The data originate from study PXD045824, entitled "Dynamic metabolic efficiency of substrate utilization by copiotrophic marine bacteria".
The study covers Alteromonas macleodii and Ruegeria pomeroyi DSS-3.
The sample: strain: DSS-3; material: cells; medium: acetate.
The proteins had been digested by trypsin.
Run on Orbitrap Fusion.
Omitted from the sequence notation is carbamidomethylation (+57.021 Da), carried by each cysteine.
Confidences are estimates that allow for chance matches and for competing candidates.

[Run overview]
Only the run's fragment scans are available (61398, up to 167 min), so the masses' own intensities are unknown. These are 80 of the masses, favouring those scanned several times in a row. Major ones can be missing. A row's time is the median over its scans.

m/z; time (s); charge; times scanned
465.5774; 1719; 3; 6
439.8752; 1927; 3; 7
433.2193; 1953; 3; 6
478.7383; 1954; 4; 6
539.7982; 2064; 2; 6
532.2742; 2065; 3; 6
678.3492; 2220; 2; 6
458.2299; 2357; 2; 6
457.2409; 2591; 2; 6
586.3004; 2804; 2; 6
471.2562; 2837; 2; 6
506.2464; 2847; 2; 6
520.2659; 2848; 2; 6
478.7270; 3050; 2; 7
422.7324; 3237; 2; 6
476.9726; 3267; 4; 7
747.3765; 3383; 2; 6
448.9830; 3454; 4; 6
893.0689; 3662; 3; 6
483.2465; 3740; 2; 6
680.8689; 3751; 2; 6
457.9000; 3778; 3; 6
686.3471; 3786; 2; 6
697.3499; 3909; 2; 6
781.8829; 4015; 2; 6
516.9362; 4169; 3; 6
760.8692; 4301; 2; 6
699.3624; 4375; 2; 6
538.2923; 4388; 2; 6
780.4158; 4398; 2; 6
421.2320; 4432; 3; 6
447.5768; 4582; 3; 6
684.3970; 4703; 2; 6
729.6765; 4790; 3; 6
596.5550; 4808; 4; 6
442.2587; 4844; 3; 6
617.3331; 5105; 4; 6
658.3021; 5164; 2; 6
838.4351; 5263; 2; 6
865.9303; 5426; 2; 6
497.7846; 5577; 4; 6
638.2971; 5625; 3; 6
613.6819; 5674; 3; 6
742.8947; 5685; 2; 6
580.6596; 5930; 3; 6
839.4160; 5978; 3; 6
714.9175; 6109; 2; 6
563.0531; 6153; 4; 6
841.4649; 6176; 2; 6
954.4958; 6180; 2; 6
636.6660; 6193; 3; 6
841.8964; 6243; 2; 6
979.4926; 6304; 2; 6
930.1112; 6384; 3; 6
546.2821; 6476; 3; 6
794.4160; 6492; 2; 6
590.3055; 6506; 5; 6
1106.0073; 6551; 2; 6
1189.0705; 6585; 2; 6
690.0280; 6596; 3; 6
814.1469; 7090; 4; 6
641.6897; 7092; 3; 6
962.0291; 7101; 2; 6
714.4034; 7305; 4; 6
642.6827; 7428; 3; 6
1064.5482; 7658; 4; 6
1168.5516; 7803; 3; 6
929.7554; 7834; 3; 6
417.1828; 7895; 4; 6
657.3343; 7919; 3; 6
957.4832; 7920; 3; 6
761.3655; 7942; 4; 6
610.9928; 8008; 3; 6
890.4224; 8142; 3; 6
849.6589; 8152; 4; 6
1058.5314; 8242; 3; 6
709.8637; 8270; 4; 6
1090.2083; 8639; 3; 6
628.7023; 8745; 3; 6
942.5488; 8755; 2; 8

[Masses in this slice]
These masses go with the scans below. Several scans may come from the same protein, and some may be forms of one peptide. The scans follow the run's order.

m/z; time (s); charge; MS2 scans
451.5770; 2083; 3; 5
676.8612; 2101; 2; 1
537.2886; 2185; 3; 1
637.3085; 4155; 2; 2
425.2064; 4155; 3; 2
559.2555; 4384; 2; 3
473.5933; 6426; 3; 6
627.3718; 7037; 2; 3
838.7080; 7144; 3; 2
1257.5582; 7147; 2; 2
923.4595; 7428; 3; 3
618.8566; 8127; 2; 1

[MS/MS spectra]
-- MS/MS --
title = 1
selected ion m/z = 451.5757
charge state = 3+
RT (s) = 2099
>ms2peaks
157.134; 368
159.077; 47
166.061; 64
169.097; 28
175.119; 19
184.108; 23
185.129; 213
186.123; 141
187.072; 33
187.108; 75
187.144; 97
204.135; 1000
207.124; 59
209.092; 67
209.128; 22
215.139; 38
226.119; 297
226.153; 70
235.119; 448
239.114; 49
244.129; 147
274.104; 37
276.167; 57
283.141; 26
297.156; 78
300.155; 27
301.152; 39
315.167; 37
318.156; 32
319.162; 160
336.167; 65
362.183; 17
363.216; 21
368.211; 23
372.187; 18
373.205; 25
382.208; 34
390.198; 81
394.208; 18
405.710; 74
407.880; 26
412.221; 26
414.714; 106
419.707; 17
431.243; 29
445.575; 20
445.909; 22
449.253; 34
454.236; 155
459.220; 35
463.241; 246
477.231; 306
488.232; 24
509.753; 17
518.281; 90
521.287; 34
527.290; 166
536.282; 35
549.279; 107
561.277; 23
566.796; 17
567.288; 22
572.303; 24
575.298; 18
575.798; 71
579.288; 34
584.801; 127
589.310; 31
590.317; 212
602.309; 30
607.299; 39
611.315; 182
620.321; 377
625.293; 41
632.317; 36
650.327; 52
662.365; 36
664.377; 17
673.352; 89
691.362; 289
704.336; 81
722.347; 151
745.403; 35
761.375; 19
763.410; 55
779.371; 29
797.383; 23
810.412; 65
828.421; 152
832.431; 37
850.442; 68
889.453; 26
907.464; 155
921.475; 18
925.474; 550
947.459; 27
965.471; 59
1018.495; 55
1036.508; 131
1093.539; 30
Ion assignments: 204.135 is y2 +GK, 319.162 is y3 +D, 390.198 is y4 +A, 477.231 is y5 +S, 590.317 is y6 +L, 691.362 is y7 +T, 828.421 is y8 +H, 414.714 is y8²⁺, 925.474 is y9 +P, 463.241 is y9²⁺, 527.290 is y10²⁺ +K, 584.801 is y11²⁺ +D, 620.321 is y12²⁺ +A, 185.129 is b2 +IA, 300.155 is b3 +D, 662.365 is b6 +KPH, 763.410 is b7 +T, 382.208 is b7²⁺, 575.298 is b11²⁺, 186.123 is y2-H2O, 187.108 is y2-NH3, 301.152 is y3-H2O, 372.187 is y4-H2O, 459.220 is y5-H2O, 572.303 is y6-H2O, 673.352 is y7-H2O, 810.412 is y8-H2O, 405.710 is y8-H2O²⁺, 907.464 is y9-H2O, 454.236 is y9-H2O²⁺, 518.281 is y10-H2O²⁺, 575.798 is y11-H2O²⁺, 611.315 is y12-H2O²⁺, 745.403 is b7-H2O, 373.205 is b7-H2O²⁺, 157.134 is a2, 445.575 is p-H2O³⁺, 159.077 is int(SA), 187.072 is int(AD), 187.144 is int(TL-CO), 207.124 is int(PH-CO), 215.139 is int(TL), 226.153 is int(KP), 235.119 is int(PH), 239.114 is int(HT), 244.129 is int(DK), 274.104 is int(SAD), 315.167 is int(ADK), 318.156 is int(PHT-H2O), 336.167 is int(PHT), 363.216 is int(KPH), 412.221 is int(ADKP), 449.253 is int(PHTL), 536.282 is int(PHTLS), 445.909 is p-H2O³⁺ M+1
Suggested sequence: IADKPHTLSADGK (prob. 99%)
Protein: NADH:ubiquinone oxidoreductase 41 kD complex I subunit (nuoE, Q5LPR9)

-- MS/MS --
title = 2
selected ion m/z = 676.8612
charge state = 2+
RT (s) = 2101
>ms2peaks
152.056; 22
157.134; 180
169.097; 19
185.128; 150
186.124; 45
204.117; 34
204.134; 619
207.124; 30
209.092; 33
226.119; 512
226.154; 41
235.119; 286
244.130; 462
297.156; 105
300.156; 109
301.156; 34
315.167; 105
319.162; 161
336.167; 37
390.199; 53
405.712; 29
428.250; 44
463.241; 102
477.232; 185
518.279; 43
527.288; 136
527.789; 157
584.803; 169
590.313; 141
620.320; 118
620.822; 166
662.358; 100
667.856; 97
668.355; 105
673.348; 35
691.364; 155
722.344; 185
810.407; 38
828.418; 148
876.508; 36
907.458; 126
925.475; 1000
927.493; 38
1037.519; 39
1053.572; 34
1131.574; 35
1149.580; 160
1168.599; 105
The same neutral mass as scan 1, at another charge and at about the same time. Recurring here: scan 1's y6, y7, y8, y9, y9²⁺, y10²⁺, y11²⁺ and y12²⁺.
Ion assignments: 204.134 is y2 +GK, 319.162 is y3 +D, 390.199 is y4 +A, 477.232 is y5 +S, 590.313 is y6 +L, 691.364 is y7 +T, 828.418 is y8 +H, 925.475 is y9 +P, 463.241 is y9²⁺, 1053.572 is y10 +K, 527.288 is y10²⁺, 1168.599 is y11 +D, 584.803 is y11²⁺, 620.320 is y12²⁺ +A, 185.128 is b2 +IA, 300.156 is b3 +D, 428.250 is b4 +K, 662.358 is b6 +PH, 1149.580 is b11, 186.124 is y2-H2O, 673.348 is y7-H2O, 810.407 is y8-H2O, 405.712 is y8-H2O²⁺, 907.458 is y9-H2O, 518.279 is y10-H2O²⁺, 1131.574 is b11-H2O, 157.134 is a2, 667.856 is p-H2O²⁺, 668.355 is p-NH3²⁺, 207.124 is int(PH-CO), 226.154 is int(KP), 235.119 is int(PH), 244.130 is int(DK), 315.167 is int(ADK), 336.167 is int(PHT), 527.789 is y10²⁺ M+1, 620.822 is y12²⁺ M+1
Suggested sequence: IADKPHTLSADGK (prob. 99%)
Protein: NADH:ubiquinone oxidoreductase 41 kD complex I subunit (nuoE, Q5LPR9)

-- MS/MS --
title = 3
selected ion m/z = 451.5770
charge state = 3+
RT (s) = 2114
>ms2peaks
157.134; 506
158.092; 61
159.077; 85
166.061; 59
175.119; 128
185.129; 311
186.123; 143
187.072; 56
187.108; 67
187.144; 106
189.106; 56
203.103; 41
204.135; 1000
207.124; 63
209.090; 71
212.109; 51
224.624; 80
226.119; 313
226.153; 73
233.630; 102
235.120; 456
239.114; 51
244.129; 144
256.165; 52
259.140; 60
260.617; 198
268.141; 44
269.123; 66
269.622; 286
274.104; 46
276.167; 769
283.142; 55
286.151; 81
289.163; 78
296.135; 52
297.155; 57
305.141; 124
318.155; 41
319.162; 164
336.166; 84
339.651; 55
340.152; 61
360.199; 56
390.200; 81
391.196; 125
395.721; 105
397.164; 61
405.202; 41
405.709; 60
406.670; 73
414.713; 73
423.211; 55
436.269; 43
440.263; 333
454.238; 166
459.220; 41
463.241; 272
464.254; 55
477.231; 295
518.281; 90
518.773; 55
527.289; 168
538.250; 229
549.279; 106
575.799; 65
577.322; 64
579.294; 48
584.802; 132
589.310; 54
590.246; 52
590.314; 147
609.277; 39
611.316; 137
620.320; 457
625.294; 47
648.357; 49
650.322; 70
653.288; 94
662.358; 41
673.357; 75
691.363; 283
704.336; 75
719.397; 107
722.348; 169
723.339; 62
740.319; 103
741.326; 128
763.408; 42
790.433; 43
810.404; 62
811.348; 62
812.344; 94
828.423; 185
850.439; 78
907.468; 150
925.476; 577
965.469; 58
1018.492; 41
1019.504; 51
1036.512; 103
Same neutral mass as scan 2, at another charge and at about the same time. Shared peaks include that scan's y6, y7, y8, y9, y9²⁺, y10²⁺, y11²⁺ and y12²⁺.
Ion assignments: 204.135 is y2 +GK, 319.162 is y3 +D, 390.200 is y4 +A, 477.231 is y5 +S, 590.314 is y6 +L, 691.363 is y7 +T, 828.423 is y8 +H, 414.713 is y8²⁺, 925.476 is y9 +P, 463.241 is y9²⁺, 527.289 is y10²⁺ +K, 584.802 is y11²⁺ +D, 620.320 is y12²⁺ +A, 185.129 is b2 +IA, 662.358 is b6, 763.408 is b7 +T, 186.123 is y2-H2O, 187.108 is y2-NH3, 459.220 is y5-H2O, 673.357 is y7-H2O, 810.404 is y8-H2O, 405.709 is y8-H2O²⁺, 907.468 is y9-H2O, 454.238 is y9-H2O²⁺, 518.281 is y10-H2O²⁺, 518.773 is y10-NH3²⁺, 575.799 is y11-H2O²⁺, 611.316 is y12-H2O²⁺, 157.134 is a2, 159.077 is int(SA), 187.072 is int(AD), 207.124 is int(PH-CO), 235.120 is int(PH), 239.114 is int(HT), 244.129 is int(DK), 274.104 is int(SAD), 318.155 is int(PHT-H2O), 336.166 is int(PHT)
Suggested sequence: IADKPHTLSADGK (prob. 99%)
Protein: NADH:ubiquinone oxidoreductase 41 kD complex I subunit (nuoE, Q5LPR9)
Likely co-fragmented peptide: ERHDASDFDTR (3+, m/z 450.20): 175.119 is y1, 276.167 is y2, 286.151 is b2, 391.196 is y3, 423.211 is b3, 609.277 is b5, 653.288 is y5, 740.319 is y6

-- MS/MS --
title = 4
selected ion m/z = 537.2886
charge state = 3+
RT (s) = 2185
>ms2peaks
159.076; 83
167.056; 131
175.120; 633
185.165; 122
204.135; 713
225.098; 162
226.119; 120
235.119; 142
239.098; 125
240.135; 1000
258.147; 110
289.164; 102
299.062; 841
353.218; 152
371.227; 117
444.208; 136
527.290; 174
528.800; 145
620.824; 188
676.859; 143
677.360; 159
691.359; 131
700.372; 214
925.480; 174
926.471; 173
Compared with scan 3, the neutral mass is about 257.13 Da heavier. The peaks in common include that scan's y2, y7, y9 and y10²⁺.
Ion assignments: 204.135 is y2 +GK, 691.359 is y7, 925.480 is y9 +PH, 527.290 is y10²⁺ +K, 676.859 is y13²⁺ +IAD, 258.147 is b2 +EK, 371.227 is b3 +I, 240.135 is b2-H2O, 353.218 is b3-H2O, 159.076 is int(SA), 235.119 is int(PH), 677.360 is y13²⁺ M+1
Suggested sequence: EKIADKPHTLSADGK (prob. 90%)
Protein: NADH:ubiquinone oxidoreductase 41 kD complex I subunit (nuoE, Q5LPR9)

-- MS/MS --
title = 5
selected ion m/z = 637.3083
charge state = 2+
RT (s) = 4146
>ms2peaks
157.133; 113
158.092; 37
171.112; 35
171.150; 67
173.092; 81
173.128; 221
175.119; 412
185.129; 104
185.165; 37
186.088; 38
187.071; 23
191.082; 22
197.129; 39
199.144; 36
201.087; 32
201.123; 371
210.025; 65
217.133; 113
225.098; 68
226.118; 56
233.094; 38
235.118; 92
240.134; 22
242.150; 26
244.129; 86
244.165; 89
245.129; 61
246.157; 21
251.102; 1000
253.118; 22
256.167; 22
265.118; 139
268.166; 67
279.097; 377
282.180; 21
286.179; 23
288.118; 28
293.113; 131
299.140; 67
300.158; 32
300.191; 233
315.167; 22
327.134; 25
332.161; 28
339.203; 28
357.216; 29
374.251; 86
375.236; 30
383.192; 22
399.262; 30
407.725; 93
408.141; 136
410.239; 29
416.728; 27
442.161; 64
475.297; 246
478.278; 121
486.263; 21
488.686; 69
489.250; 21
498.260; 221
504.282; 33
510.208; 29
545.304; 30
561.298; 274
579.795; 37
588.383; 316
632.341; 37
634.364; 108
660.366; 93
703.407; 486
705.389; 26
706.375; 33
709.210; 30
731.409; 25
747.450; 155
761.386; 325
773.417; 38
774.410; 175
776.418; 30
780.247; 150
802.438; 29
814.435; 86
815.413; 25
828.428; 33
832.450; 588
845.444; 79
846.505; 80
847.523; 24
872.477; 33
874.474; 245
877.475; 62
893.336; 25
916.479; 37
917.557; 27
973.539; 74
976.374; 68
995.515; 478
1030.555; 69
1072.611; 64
Ion assignments: 175.119 is y1 +R, 374.251 is y3 +AK, 475.297 is y4 +T, 588.383 is y5 +L, 703.407 is y6 +D, 832.450 is y7 +E, 416.728 is y7²⁺, 995.515 is y8 +Y, 498.260 is y8²⁺, 579.795 is y9²⁺ +Y, 279.097 is b2 +DY, 442.161 is b3 +Y, 158.092 is y1-NH3, 286.179 is y5-NH3²⁺, 814.435 is y7-H2O, 407.725 is y7-H2O²⁺, 489.250 is y8-H2O²⁺, 251.102 is a2, 173.092 is int(TA), 265.118 is int(YE-CO), 293.113 is int(YE), 299.140 is int(YY-CO), 327.134 is int(YY), 408.141 is int(YED)
Suggested sequence: DYYEDLTAKR (prob. 99%)
Protein: NADH:ubiquinone oxidoreductase 41 kD complex I subunit (nuoE, Q5LPR9)
Likely co-fragmented peptide: TVVVIGGTSGINR (2+, m/z 636.87): 201.123 is b2, 300.191 is b3, 399.262 is b4, 761.386 is y8, 874.474 is y9, 973.539 is y10, 1072.611 is y11

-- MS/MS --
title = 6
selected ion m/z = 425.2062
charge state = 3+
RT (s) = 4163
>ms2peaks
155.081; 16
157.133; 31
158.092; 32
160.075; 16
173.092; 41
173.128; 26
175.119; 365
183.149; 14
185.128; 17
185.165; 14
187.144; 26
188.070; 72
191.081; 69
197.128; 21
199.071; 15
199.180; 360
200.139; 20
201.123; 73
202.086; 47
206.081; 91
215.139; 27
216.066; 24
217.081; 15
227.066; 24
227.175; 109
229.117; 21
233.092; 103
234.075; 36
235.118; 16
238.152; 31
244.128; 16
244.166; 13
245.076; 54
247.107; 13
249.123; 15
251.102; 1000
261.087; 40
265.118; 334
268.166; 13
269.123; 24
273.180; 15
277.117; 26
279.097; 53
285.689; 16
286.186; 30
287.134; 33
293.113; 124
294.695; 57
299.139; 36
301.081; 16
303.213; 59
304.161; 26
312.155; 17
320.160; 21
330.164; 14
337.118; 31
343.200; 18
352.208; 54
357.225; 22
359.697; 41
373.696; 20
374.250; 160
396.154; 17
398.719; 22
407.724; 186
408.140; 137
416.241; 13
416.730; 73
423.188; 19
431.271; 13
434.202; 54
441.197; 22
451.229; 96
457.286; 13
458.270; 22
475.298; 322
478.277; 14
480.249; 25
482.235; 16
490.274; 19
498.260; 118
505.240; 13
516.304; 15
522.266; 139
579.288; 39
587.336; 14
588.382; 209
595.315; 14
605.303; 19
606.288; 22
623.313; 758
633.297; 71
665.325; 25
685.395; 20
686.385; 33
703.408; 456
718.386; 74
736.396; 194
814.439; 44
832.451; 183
The same neutral mass as scan 5, in a different charge state and at about the same time. The peaks in common include scan 5's y1, y3, y4, y5, y6, y7, y7²⁺ and y8²⁺.
Ion assignments: 175.119 is y1 +R, 303.213 is y2 +K, 374.250 is y3 +A, 475.298 is y4 +T, 238.152 is y4²⁺, 588.382 is y5 +L, 294.695 is y5²⁺, 703.408 is y6 +D, 352.208 is y6²⁺, 832.451 is y7 +E, 416.730 is y7²⁺, 498.260 is y8²⁺ +Y, 279.097 is b2 +DY, 158.092 is y1-NH3, 286.186 is y2-NH3, 357.225 is y3-NH3, 457.286 is y4-H2O, 458.270 is y4-NH3, 285.689 is y5-H2O²⁺, 685.395 is y6-H2O, 686.385 is y6-NH3, 343.200 is y6-H2O²⁺, 814.439 is y7-H2O, 407.724 is y7-H2O²⁺, 261.087 is b2-H2O, 251.102 is a2, 155.081 is int(TA-H2O), 173.092 is int(TA), 187.144 is int(LT-CO), 197.128 is int(LT-H2O), 200.139 is int(AK), 201.123 is int(DL-CO), 215.139 is int(LT), 217.081 is int(ED-CO), 227.066 is int(ED-H2O), 229.117 is int(DL), 245.076 is int(ED), 265.118 is int(YE-CO), 293.113 is int(YE), 312.155 is int(DLT-H2O), 330.164 is int(DLT), 408.140 is int(YED)
Suggested sequence: DYYEDLTAKR (prob. 99%)
Protein: NADH:ubiquinone oxidoreductase 41 kD complex I subunit (nuoE, Q5LPR9)

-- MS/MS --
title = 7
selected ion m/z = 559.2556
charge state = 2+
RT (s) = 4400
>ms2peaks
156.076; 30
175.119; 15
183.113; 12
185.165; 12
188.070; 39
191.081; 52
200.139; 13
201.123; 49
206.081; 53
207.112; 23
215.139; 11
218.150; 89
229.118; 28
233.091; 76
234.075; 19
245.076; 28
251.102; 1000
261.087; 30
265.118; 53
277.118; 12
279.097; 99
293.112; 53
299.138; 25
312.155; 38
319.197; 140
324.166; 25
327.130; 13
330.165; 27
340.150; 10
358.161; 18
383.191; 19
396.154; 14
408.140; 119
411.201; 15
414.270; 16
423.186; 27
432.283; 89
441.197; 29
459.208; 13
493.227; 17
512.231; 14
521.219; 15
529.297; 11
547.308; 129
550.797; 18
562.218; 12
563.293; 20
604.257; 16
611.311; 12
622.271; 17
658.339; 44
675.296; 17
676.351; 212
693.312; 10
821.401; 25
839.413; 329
Compared with scan 6, this peptide measures about 156.10 Da lighter. The peaks in common include that scan's b2. Moved by the same mass: that scan's y3 to 218.150 (y2 here), y4 to 319.197 (y3 here), y5 to 432.283 (y4 here), y6 to 547.308 (y5 here), y7 to 676.351 (y6 here).
Ion assignments: 218.150 is y2 +AK, 319.197 is y3 +T, 432.283 is y4 +L, 547.308 is y5 +D, 676.351 is y6 +E, 839.413 is y7 +Y, 279.097 is b2 +DY, 200.139 is y2-H2O, 201.123 is y2-NH3, 414.270 is y4-H2O, 529.297 is y5-H2O, 658.339 is y6-H2O, 330.165 is y6-NH3²⁺, 821.401 is y7-H2O, 411.201 is y7-H2O²⁺, 493.227 is y8-NH3²⁺, 261.087 is b2-H2O, 251.102 is a2, 215.139 is int(LT), 229.118 is int(DL), 245.076 is int(ED), 265.118 is int(YE-CO), 293.112 is int(YE), 340.150 is int(EDL-H2O), 358.161 is int(EDL), 408.140 is int(YED), 459.208 is int(EDLT)
Suggested sequence: DYYEDLTAK (prob. 99%)
Protein: NADH:ubiquinone oxidoreductase 41 kD complex I subunit (nuoE, Q5LPR9)

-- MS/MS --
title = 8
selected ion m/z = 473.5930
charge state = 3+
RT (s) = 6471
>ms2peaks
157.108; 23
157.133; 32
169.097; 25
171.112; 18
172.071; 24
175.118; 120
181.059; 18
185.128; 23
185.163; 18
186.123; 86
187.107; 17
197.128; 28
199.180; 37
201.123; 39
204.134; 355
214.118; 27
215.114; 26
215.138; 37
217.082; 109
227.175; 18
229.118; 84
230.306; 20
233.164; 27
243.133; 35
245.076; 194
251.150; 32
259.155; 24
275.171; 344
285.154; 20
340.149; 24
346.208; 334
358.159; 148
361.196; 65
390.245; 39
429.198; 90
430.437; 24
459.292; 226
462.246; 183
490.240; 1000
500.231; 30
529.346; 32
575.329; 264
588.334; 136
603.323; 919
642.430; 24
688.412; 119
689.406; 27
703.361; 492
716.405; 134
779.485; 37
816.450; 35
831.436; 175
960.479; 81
Ion assignments: 204.134 is y2 +GK, 275.171 is y3 +A, 346.208 is y4 +A, 459.292 is y5 +L, 588.334 is y6 +E, 703.361 is y7 +D, 816.450 is y8 +L, 361.196 is b3 +RFG, 490.240 is b4 +E, 603.323 is b5 +L, 716.405 is b6 +L, 831.436 is b7 +D, 960.479 is b8 +E, 186.123 is y2-H2O, 187.107 is y2-NH3, 462.246 is a4, 575.329 is a5, 688.412 is a6, 157.133 is int(LA-CO), 185.128 is int(LA), 199.180 is int(LL-CO), 201.123 is int(LD-CO), 215.138 is int(EL-CO), 217.082 is int(DE-CO), 227.175 is int(LL), 229.118 is int(LD), 243.133 is int(EL), 245.076 is int(DE), 340.149 is int(LDE-H2O), 358.159 is int(LDE), 429.198 is int(DELA)
Suggested sequence: RFGELLDELAAGK (prob. 99%)
Protein: NADH:ubiquinone oxidoreductase 41 kD complex I subunit (nuoE, Q5LPR9)

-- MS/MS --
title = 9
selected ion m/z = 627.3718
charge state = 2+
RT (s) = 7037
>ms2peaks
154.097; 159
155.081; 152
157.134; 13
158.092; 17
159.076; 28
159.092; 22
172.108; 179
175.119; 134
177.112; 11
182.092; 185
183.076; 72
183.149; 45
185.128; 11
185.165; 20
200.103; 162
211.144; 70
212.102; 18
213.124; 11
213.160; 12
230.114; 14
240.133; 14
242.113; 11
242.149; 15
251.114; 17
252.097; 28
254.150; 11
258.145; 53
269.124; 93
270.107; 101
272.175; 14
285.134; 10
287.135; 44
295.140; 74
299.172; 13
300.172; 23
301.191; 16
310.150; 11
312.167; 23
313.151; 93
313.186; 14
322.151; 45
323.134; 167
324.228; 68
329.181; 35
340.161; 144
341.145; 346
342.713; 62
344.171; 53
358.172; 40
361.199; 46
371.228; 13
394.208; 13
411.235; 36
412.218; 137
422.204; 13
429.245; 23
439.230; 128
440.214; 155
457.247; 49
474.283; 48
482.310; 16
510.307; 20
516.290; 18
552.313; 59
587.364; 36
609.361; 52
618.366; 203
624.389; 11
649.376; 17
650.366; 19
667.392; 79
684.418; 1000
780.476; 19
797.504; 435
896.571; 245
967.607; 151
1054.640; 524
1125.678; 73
Ion assignments: 175.119 is y1 +R, 361.199 is y2 +W, 474.283 is y3 +L, 587.364 is y4 +L, 684.418 is y5 +P, 342.713 is y5²⁺, 797.504 is y6 +I, 896.571 is y7 +V, 967.607 is y8 +A, 1054.640 is y9 +S, 1125.678 is y10 +A, 200.103 is b2 +QA, 287.135 is b3 +S, 358.172 is b4 +A, 158.092 is y1-NH3, 344.171 is y2-NH3, 667.392 is y5-NH3, 182.092 is b2-H2O, 183.076 is b2-NH3, 269.124 is b3-H2O, 270.107 is b3-NH3, 340.161 is b4-H2O, 341.145 is b4-NH3, 439.230 is b5-H2O, 440.214 is b5-NH3, 552.313 is b6-H2O, 172.108 is a2, 618.366 is p-H2O²⁺, 159.076 is int(AS), 183.149 is int(IP-CO), 185.165 is int(VI-CO), 211.144 is int(IP), 212.102 is int(ASA-H2O), 213.160 is int(VI), 230.114 is int(ASA), 240.133 is int(SAV-H2O), 258.145 is int(SAV), 272.175 is int(LW-CO), 300.172 is int(LW), 324.228 is int(IPL), 329.181 is int(ASAV), 371.228 is int(SAVI), 510.307 is int(PLLW), 159.092 is immonium W
Suggested sequence: QASAVIPLLWR (prob. 99%)
Protein: NADH:ubiquinone oxidoreductase 41 kD complex I subunit (nuoE, Q5LPR9)

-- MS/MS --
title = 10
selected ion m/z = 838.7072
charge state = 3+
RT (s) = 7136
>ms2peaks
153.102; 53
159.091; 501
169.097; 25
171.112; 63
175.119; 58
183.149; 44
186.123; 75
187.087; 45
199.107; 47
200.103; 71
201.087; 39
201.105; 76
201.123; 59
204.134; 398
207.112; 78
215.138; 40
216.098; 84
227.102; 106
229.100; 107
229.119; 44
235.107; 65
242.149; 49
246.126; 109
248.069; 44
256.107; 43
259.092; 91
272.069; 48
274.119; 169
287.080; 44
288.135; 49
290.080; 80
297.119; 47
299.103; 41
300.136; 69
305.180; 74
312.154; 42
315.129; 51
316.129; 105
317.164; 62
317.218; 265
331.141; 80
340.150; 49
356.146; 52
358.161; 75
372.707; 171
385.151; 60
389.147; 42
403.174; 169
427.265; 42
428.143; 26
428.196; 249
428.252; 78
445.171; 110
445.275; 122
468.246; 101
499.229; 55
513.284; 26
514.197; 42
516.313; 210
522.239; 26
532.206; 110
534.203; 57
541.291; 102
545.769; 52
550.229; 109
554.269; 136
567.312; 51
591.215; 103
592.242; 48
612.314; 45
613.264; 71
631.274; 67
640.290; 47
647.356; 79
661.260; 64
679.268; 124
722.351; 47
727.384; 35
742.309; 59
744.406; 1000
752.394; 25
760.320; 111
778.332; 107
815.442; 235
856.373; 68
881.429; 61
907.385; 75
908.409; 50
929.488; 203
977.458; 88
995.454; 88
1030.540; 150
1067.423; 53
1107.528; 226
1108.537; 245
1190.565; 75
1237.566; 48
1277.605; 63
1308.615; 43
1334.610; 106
Ion assignments: 204.134 is y2 +GK, 317.218 is y3 +I, 445.275 is y4 +Q, 516.313 is y5 +A, 647.356 is y6 +M, 744.406 is y7 +P, 372.707 is y7²⁺, 815.442 is y8 +A, 929.488 is y9 +N, 1030.540 is y10 +T, 1190.565 is y11 +C, 1277.605 is y12 +S, 1334.610 is y13 +G, 235.107 is b2 +FS, 550.229 is b4 +WE, 679.268 is b5 +E, 778.332 is b6 +V, 907.385 is b7 +E, 1067.423 is b8 +C, 186.123 is y2-H2O, 427.265 is y4-H2O, 428.252 is y4-NH3, 727.384 is y7-NH3, 403.174 is b3-H2O, 661.260 is b5-H2O, 760.320 is b6-H2O, 207.112 is a2, 169.097 is int(AP), 171.112 is int(LG), 200.103 is int(AQ), 201.105 is int(PM-CO), 201.123 is int(EV-CO), 216.098 is int(TN), 229.100 is int(PM), 229.119 is int(EV), 242.149 is int(QI), 246.126 is int(SW-CO), 248.069 is int(SC), 256.107 is int(SW-H2O), 259.092 is int(EE), 272.069 is int(EC-H2O), 274.119 is int(SW), 288.135 is int(WE-CO), 290.080 is int(EC), 300.136 is int(APM), 316.129 is int(WE), 331.141 is int(CLG), 340.150 is int(EEV-H2O), 358.161 is int(EEV), 389.147 is int(VEC), 428.196 is int(PMAQ), 445.171 is int(WEE), 532.206 is int(SWEE), 159.091 is immonium W
Suggested sequence: FSWEEVECLGSCTNAPMAQIGK (prob. 99%)
Protein: NADH:ubiquinone oxidoreductase 41 kD complex I subunit (nuoE, Q5LPR9)

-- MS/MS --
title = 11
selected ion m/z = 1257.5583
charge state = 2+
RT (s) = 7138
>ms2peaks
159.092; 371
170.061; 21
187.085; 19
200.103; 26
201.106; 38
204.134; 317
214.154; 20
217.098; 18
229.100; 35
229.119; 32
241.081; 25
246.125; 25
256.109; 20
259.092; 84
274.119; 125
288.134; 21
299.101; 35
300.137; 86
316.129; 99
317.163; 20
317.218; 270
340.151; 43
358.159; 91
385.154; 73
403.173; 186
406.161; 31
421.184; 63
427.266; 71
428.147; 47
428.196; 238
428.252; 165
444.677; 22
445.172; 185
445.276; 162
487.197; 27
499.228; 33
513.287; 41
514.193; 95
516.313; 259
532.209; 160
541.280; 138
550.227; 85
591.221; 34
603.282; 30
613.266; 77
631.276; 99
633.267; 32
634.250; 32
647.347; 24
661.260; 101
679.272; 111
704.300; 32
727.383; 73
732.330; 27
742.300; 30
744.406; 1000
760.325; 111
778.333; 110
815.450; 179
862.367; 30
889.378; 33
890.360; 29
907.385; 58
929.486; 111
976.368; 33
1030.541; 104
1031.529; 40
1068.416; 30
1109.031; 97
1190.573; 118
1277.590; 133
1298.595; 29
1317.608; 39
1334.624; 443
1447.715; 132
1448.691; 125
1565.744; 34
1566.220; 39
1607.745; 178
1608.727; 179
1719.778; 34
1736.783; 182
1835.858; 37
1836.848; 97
Same neutral mass as scan 10, at another charge and at about the same time. The peaks in common include scan 10's y6, y7, y8, y9, y10, y11, y12 and y13.
Ion assignments: 204.134 is y2 +GK, 317.218 is y3 +I, 445.276 is y4 +Q, 516.313 is y5 +A, 647.347 is y6 +M, 744.406 is y7 +P, 815.450 is y8 +A, 929.486 is y9 +N, 1030.541 is y10 +T, 1190.573 is y11 +C, 1277.590 is y12 +S, 1334.624 is y13 +G, 1447.715 is y14 +L, 1607.745 is y15 +C, 1736.783 is y16 +E, 1835.858 is y17 +V, 421.184 is b3 +FSW, 550.227 is b4 +E, 679.272 is b5 +E, 778.333 is b6 +V, 907.385 is b7 +E, 427.266 is y4-H2O, 428.252 is y4-NH3, 727.383 is y7-NH3, 1317.608 is y13-NH3, 1719.778 is y16-NH3, 217.098 is b2-H2O, 403.173 is b3-H2O, 532.209 is b4-H2O, 661.260 is b5-H2O, 760.325 is b6-H2O, 889.378 is b7-H2O, 200.103 is int(AQ), 201.106 is int(PM-CO), 229.100 is int(PM), 229.119 is int(EV), 241.081 is int(EE-H2O), 246.125 is int(SW-CO), 256.109 is int(SW-H2O), 259.092 is int(EE), 274.119 is int(SW), 288.134 is int(WE-CO), 300.137 is int(APM), 316.129 is int(WE), 340.151 is int(EEV-H2O), 358.159 is int(EEV), 428.196 is int(PMAQ), 445.172 is int(WEE), 541.280 is int(PMAQI), 159.092 is immonium W
Suggested sequence: FSWEEVECLGSCTNAPMAQIGK (prob. 99%)
Protein: NADH:ubiquinone oxidoreductase 41 kD complex I subunit (nuoE, Q5LPR9)

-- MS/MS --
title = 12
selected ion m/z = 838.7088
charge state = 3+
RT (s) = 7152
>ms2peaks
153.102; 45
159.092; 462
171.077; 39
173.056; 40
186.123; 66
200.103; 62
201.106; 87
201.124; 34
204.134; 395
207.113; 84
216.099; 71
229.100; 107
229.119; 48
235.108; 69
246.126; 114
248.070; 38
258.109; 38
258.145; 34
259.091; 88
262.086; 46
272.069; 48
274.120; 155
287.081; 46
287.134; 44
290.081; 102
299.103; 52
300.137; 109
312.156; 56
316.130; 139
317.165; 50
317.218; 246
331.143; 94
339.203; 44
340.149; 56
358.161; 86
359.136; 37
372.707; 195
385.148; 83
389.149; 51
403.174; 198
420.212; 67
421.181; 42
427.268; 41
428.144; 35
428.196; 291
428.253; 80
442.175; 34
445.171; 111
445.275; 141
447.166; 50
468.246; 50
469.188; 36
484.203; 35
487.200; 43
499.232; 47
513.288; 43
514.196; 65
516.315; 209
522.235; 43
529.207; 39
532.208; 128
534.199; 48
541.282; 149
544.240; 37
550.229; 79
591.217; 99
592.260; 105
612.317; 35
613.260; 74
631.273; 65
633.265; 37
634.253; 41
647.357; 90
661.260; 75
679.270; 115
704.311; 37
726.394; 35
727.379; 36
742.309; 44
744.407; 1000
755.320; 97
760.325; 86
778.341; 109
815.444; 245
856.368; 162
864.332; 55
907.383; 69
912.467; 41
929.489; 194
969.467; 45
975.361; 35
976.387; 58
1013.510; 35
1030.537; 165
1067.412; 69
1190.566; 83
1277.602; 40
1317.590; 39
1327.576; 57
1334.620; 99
The same neutral mass as scan 11, at another charge and at about the same time. Shared peaks include scan 11's y6, y7, y8, y9, y10, y11, y12 and y13.
Ion assignments: 204.134 is y2 +GK, 317.218 is y3 +I, 445.275 is y4 +Q, 516.315 is y5 +A, 647.357 is y6 +M, 744.407 is y7 +P, 372.707 is y7²⁺, 815.444 is y8 +A, 929.489 is y9 +N, 1030.537 is y10 +T, 1190.566 is y11 +C, 1277.602 is y12 +S, 1334.620 is y13 +G, 235.108 is b2 +FS, 550.229 is b4 +WE, 679.270 is b5 +E, 778.341 is b6 +V, 907.383 is b7 +E, 1067.412 is b8 +C, 186.123 is y2-H2O, 427.268 is y4-H2O, 428.253 is y4-NH3, 727.379 is y7-NH3, 912.467 is y9-NH3, 1013.510 is y10-NH3, 1317.590 is y13-NH3, 403.174 is b3-H2O, 661.260 is b5-H2O, 760.325 is b6-H2O, 207.113 is a2, 522.235 is a4, 200.103 is int(AQ), 201.106 is int(PM-CO), 201.124 is int(EV-CO), 216.099 is int(TN), 229.100 is int(PM), 229.119 is int(EV), 246.126 is int(SW-CO), 248.070 is int(SC), 258.145 is int(LGS), 259.091 is int(EE), 262.086 is int(CT), 272.069 is int(EC-H2O), 274.120 is int(SW), 287.134 is int(TNA), 290.081 is int(EC), 300.137 is int(APM), 316.130 is int(WE), 331.143 is int(CLG), 340.149 is int(EEV-H2O), 358.161 is int(EEV), 389.149 is int(VEC), 428.196 is int(PMAQ), 445.171 is int(WEE), 447.166 is int(CTNA), 487.200 is int(EEVE), 541.282 is int(PMAQI), 544.240 is int(WEEV), 159.092 is immonium W
Suggested sequence: FSWEEVECLGSCTNAPMAQIGK (prob. 99%)
Protein: NADH:ubiquinone oxidoreductase 41 kD complex I subunit (nuoE, Q5LPR9)

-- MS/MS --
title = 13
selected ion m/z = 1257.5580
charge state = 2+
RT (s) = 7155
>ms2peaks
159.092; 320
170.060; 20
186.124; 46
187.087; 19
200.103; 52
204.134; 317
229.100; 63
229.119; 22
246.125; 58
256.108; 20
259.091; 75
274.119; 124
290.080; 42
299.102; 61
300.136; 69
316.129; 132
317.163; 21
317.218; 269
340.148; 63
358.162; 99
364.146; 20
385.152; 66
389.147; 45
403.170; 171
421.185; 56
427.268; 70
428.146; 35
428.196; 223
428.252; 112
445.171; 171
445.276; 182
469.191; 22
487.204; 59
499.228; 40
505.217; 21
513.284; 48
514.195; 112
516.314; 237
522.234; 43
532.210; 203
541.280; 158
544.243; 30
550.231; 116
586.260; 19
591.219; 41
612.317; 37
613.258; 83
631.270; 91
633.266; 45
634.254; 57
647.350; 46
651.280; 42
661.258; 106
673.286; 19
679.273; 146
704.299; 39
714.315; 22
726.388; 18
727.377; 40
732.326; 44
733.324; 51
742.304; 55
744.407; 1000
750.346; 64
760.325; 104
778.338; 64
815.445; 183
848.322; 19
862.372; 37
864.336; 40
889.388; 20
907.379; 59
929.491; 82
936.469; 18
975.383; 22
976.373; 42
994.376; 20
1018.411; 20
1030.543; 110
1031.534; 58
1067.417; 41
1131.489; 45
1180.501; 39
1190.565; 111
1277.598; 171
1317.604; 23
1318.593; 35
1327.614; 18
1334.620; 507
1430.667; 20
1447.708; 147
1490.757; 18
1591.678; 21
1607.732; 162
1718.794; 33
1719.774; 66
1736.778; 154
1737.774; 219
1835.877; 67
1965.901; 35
Same precursor as scan 11 and at about the same time. The peaks in common include scan 11's y9, y10, y11, y12, y13, y14, y15 and y16.
Ion assignments: 204.134 is y2 +GK, 317.218 is y3 +I, 445.276 is y4 +Q, 516.314 is y5 +A, 647.350 is y6 +M, 744.407 is y7 +P, 815.445 is y8 +A, 929.491 is y9 +N, 1030.543 is y10 +T, 1190.565 is y11 +C, 1277.598 is y12 +S, 1334.620 is y13 +G, 1447.708 is y14 +L, 1607.732 is y15 +C, 1736.778 is y16 +E, 421.185 is b3 +FSW, 550.231 is b4 +E, 679.273 is b5 +E, 778.338 is b6 +V, 907.379 is b7 +E, 1067.417 is b8 +C, 1180.501 is b9 +L, 186.124 is y2-H2O, 427.268 is y4-H2O, 428.252 is y4-NH3, 727.377 is y7-NH3, 1317.604 is y13-NH3, 1430.667 is y14-NH3, 1719.774 is y16-NH3, 1131.489 is y20-H2O²⁺, 403.170 is b3-H2O, 532.210 is b4-H2O, 661.258 is b5-H2O, 760.325 is b6-H2O, 522.234 is a4, 651.280 is a5, 750.346 is a6, 200.103 is int(AQ), 229.100 is int(PM), 229.119 is int(EV), 246.125 is int(SW-CO), 256.108 is int(SW-H2O), 259.091 is int(EE), 274.119 is int(SW), 290.080 is int(EC), 300.136 is int(APM), 316.129 is int(WE), 340.148 is int(EEV-H2O), 358.162 is int(EEV), 389.147 is int(VEC), 428.196 is int(PMAQ), 445.171 is int(WEE), 487.204 is int(EEVE), 541.280 is int(PMAQI), 544.243 is int(WEEV), 159.092 is immonium W, 1737.774 is y16 M+1
Suggested sequence: FSWEEVECLGSCTNAPMAQIGK (prob. 99%)
Protein: NADH:ubiquinone oxidoreductase 41 kD complex I subunit (nuoE, Q5LPR9)

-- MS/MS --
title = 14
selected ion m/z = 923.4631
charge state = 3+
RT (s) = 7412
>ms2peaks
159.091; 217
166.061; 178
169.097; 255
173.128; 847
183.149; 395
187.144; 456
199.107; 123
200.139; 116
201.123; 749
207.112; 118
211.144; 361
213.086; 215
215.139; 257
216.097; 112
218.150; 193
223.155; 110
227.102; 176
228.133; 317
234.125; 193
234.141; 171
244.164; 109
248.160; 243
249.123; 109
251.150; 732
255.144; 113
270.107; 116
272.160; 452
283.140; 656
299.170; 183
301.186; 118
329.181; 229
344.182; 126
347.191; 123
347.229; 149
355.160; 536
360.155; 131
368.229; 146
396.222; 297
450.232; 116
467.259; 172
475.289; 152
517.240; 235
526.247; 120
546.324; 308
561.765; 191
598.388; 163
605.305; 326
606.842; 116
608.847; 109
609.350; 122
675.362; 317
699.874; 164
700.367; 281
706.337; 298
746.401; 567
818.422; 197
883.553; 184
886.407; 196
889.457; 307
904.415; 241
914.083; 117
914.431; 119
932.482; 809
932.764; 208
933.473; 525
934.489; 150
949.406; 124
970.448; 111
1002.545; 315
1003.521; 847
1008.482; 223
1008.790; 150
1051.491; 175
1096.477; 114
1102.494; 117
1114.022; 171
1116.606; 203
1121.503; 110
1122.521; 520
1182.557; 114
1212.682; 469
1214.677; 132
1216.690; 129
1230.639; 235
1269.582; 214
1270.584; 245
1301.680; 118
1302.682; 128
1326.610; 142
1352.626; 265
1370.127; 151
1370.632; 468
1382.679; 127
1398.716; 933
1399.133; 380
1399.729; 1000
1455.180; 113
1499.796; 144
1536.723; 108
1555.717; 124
Ion assignments: 248.160 is y2 +TK, 347.229 is y3 +V, 475.289 is y4 +Q, 546.324 is y5 +A, 675.362 is y6 +E, 746.401 is y7 +A, 932.482 is y8 +W, 1003.521 is y9 +A, 1116.606 is y10 +L, 1230.639 is y11 +N, 1301.680 is y12 +A, 1398.716 is y13 +P, 699.874 is y13²⁺, 1499.796 is y14 +T, 251.150 is b2 +LH, 605.305 is b5 +PEQ, 904.415 is b8 +PDS, 1051.491 is b9 +F, 526.247 is b9²⁺, 1122.521 is b10 +A, 561.765 is b10²⁺, 1269.582 is b11 +F, 1370.632 is b12 +T, 329.181 is y6-H2O²⁺, 886.407 is b8-H2O, 517.240 is b9-H2O²⁺, 1352.626 is b12-H2O, 223.155 is a2, 283.140 is int(PAN), 299.170 is int(ANL), 355.160 is int(PEQ), 396.222 is int(PANL), 467.259 is int(PANLA), 159.091 is immonium W, 1270.584 is b11 M+1, 1302.682 is y12 M+1, 1399.729 is y13 M+1
Suggested sequence: LHPEQPDSFAFTPANLAWAEAQVTK (prob. 99%)
Protein: NADH:ubiquinone oxidoreductase 41 kD complex I subunit (nuoE, Q5LPR9)
Likely co-fragmented peptide: WKGDIESFAGTSAGFPIIADEGLAVSK (3+, m/z 922.81): 818.422 is y8, 889.457 is y9, 1002.545 is y10, 1212.682 is y12

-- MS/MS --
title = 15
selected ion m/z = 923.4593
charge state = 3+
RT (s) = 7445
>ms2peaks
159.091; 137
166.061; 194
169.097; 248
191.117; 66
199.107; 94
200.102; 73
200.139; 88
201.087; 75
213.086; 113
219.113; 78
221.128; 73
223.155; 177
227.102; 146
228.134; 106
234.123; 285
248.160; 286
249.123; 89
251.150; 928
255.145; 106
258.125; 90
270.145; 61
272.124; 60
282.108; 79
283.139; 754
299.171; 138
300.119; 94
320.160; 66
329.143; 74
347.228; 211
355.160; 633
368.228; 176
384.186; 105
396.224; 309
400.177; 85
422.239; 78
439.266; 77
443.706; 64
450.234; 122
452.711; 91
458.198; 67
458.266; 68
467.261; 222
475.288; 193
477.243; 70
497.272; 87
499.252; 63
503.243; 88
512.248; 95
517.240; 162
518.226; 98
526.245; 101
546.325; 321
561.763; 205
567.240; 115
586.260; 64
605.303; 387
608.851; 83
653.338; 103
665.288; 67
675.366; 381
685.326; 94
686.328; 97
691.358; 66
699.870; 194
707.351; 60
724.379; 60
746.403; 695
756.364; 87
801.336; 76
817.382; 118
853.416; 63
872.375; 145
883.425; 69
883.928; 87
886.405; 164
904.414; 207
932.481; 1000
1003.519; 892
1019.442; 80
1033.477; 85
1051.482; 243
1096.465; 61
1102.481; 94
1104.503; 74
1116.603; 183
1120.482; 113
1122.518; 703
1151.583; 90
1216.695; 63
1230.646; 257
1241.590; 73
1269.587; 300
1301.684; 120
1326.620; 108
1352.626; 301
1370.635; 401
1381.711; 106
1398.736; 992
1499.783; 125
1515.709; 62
The same precursor as scan 14. The peaks in common include that scan's y8, y9, y10, y11, y12, y13, y13²⁺ and y14.
Ion assignments: 248.160 is y2 +TK, 347.228 is y3 +V, 475.288 is y4 +Q, 546.325 is y5 +A, 675.366 is y6 +E, 746.403 is y7 +A, 932.481 is y8 +W, 1003.519 is y9 +A, 1116.603 is y10 +L, 1230.646 is y11 +N, 1301.684 is y12 +A, 1398.736 is y13 +P, 699.870 is y13²⁺, 1499.783 is y14 +T, 251.150 is b2 +LH, 477.243 is b4 +PE, 605.303 is b5 +Q, 817.382 is b7 +PD, 904.414 is b8 +S, 452.711 is b8²⁺, 1051.482 is b9 +F, 526.245 is b9²⁺, 1122.518 is b10 +A, 561.763 is b10²⁺, 1269.587 is b11 +F, 1370.635 is b12 +T, 883.425 is b16²⁺, 1381.711 is y13-NH3, 691.358 is y13-NH3²⁺, 685.326 is b6-NH3, 886.405 is b8-H2O, 443.706 is b8-H2O²⁺, 1033.477 is b9-H2O, 517.240 is b9-H2O²⁺, 1104.503 is b10-H2O, 1352.626 is b12-H2O, 223.155 is a2, 1241.590 is a11, 169.097 is int(PA), 191.117 is int(FA-CO), 199.107 is int(TP), 200.102 is int(AQ), 200.139 is int(NL-CO), 201.087 is int(AE), 213.086 is int(PD), 219.113 is int(FA), 221.128 is int(FT-CO), 227.102 is int(PE), 228.134 is int(NL), 249.123 is int(FT), 258.125 is int(AW), 270.145 is int(TPA), 272.124 is int(AEA), 282.108 is int(PDS-H2O), 283.139 is int(PAN), 299.171 is int(ANL), 300.119 is int(PDS), 320.160 is int(AFT), 329.143 is int(EAQ), 355.160 is int(PEQ), 384.186 is int(TPAN), 396.224 is int(PANL), 467.261 is int(PANLA), 518.226 is int(PDSFA), 567.240 is int(PEQPD), 653.338 is int(PANLAW), 665.288 is int(PDSFAF), 159.091 is immonium W, 883.928 is b16²⁺ M+1
Suggested sequence: LHPEQPDSFAFTPANLAWAEAQVTK (prob. 99%)
Protein: NADH:ubiquinone oxidoreductase 41 kD complex I subunit (nuoE, Q5LPR9)

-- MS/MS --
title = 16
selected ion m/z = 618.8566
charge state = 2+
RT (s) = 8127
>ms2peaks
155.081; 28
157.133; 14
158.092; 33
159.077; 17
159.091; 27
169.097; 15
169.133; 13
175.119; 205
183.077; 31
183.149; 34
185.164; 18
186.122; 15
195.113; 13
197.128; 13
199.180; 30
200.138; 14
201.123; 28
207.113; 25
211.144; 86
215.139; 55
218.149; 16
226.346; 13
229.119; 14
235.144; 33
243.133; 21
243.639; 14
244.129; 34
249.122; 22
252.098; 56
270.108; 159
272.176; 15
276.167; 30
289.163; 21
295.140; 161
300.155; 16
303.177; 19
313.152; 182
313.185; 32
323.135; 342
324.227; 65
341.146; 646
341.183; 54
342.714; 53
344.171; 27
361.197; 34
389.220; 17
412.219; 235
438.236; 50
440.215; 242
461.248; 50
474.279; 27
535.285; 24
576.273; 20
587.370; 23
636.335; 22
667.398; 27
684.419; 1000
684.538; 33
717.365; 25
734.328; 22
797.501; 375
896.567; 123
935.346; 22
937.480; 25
Against scan 9, this peptide measures about 17.03 Da lighter. Shared peaks include scan 9's y1, y2, y3, y4, y5, y5²⁺, y6 and y7. Moved by the same mass: that scan's b2 to 183.077, b3 to 270.108, b4 to 341.146.
Ion assignments: 175.119 is y1 +R, 361.197 is y2 +W, 474.279 is y3 +L, 587.370 is y4 +L, 684.419 is y5 +P, 342.714 is y5²⁺, 797.501 is y6 +I, 896.567 is y7 +V, 183.077 is b2 +(pyro)-QA, 270.108 is b3 +S, 341.146 is b4 +A, 440.215 is b5 +V, 158.092 is y1-NH3, 344.171 is y2-NH3, 667.398 is y5-NH3, 252.098 is b3-H2O, 323.135 is b4-H2O, 535.285 is b6-H2O, 155.081 is a2, 313.152 is a4, 412.219 is a5, 159.077 is int(AS), 183.149 is int(IP-CO), 211.144 is int(IP), 324.227 is int(IPL), 159.091 is immonium W
Suggested sequence: (pyro)-QASAVIPLLWR (prob. 99%)
Protein: NADH:ubiquinone oxidoreductase 41 kD complex I subunit (nuoE, Q5LPR9)

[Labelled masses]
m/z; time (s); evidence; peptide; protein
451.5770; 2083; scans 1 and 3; IADKPHTLSADGK; nuoE
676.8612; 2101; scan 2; IADKPHTLSADGK; nuoE
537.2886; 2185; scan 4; EKIADKPHTLSADGK; nuoE
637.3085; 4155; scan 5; DYYEDLTAKR; nuoE
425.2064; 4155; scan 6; DYYEDLTAKR; nuoE
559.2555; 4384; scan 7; DYYEDLTAK; nuoE
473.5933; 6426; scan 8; RFGELLDELAAGK; nuoE
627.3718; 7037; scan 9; QASAVIPLLWR; nuoE
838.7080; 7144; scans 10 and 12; FSWEEVECLGSCTNAPMAQIGK; nuoE
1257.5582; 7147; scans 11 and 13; FSWEEVECLGSCTNAPMAQIGK; nuoE
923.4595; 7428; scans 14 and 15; LHPEQPDSFAFTPANLAWAEAQVTK; nuoE
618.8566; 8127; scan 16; (pyro)-QASAVIPLLWR; nuoE

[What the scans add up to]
- Scans 1, 2, 3, 4, 5, 6, 7, 8, 9, 10, 11, 12, 13, 14, 15 and 16: 8 peptides of NADH:ubiquinone oxidoreductase 41 kD complex I subunit (nuoE, Q5LPR9). These scans cover residues 5-29, 35-45 and 115-173 of its 414 residues.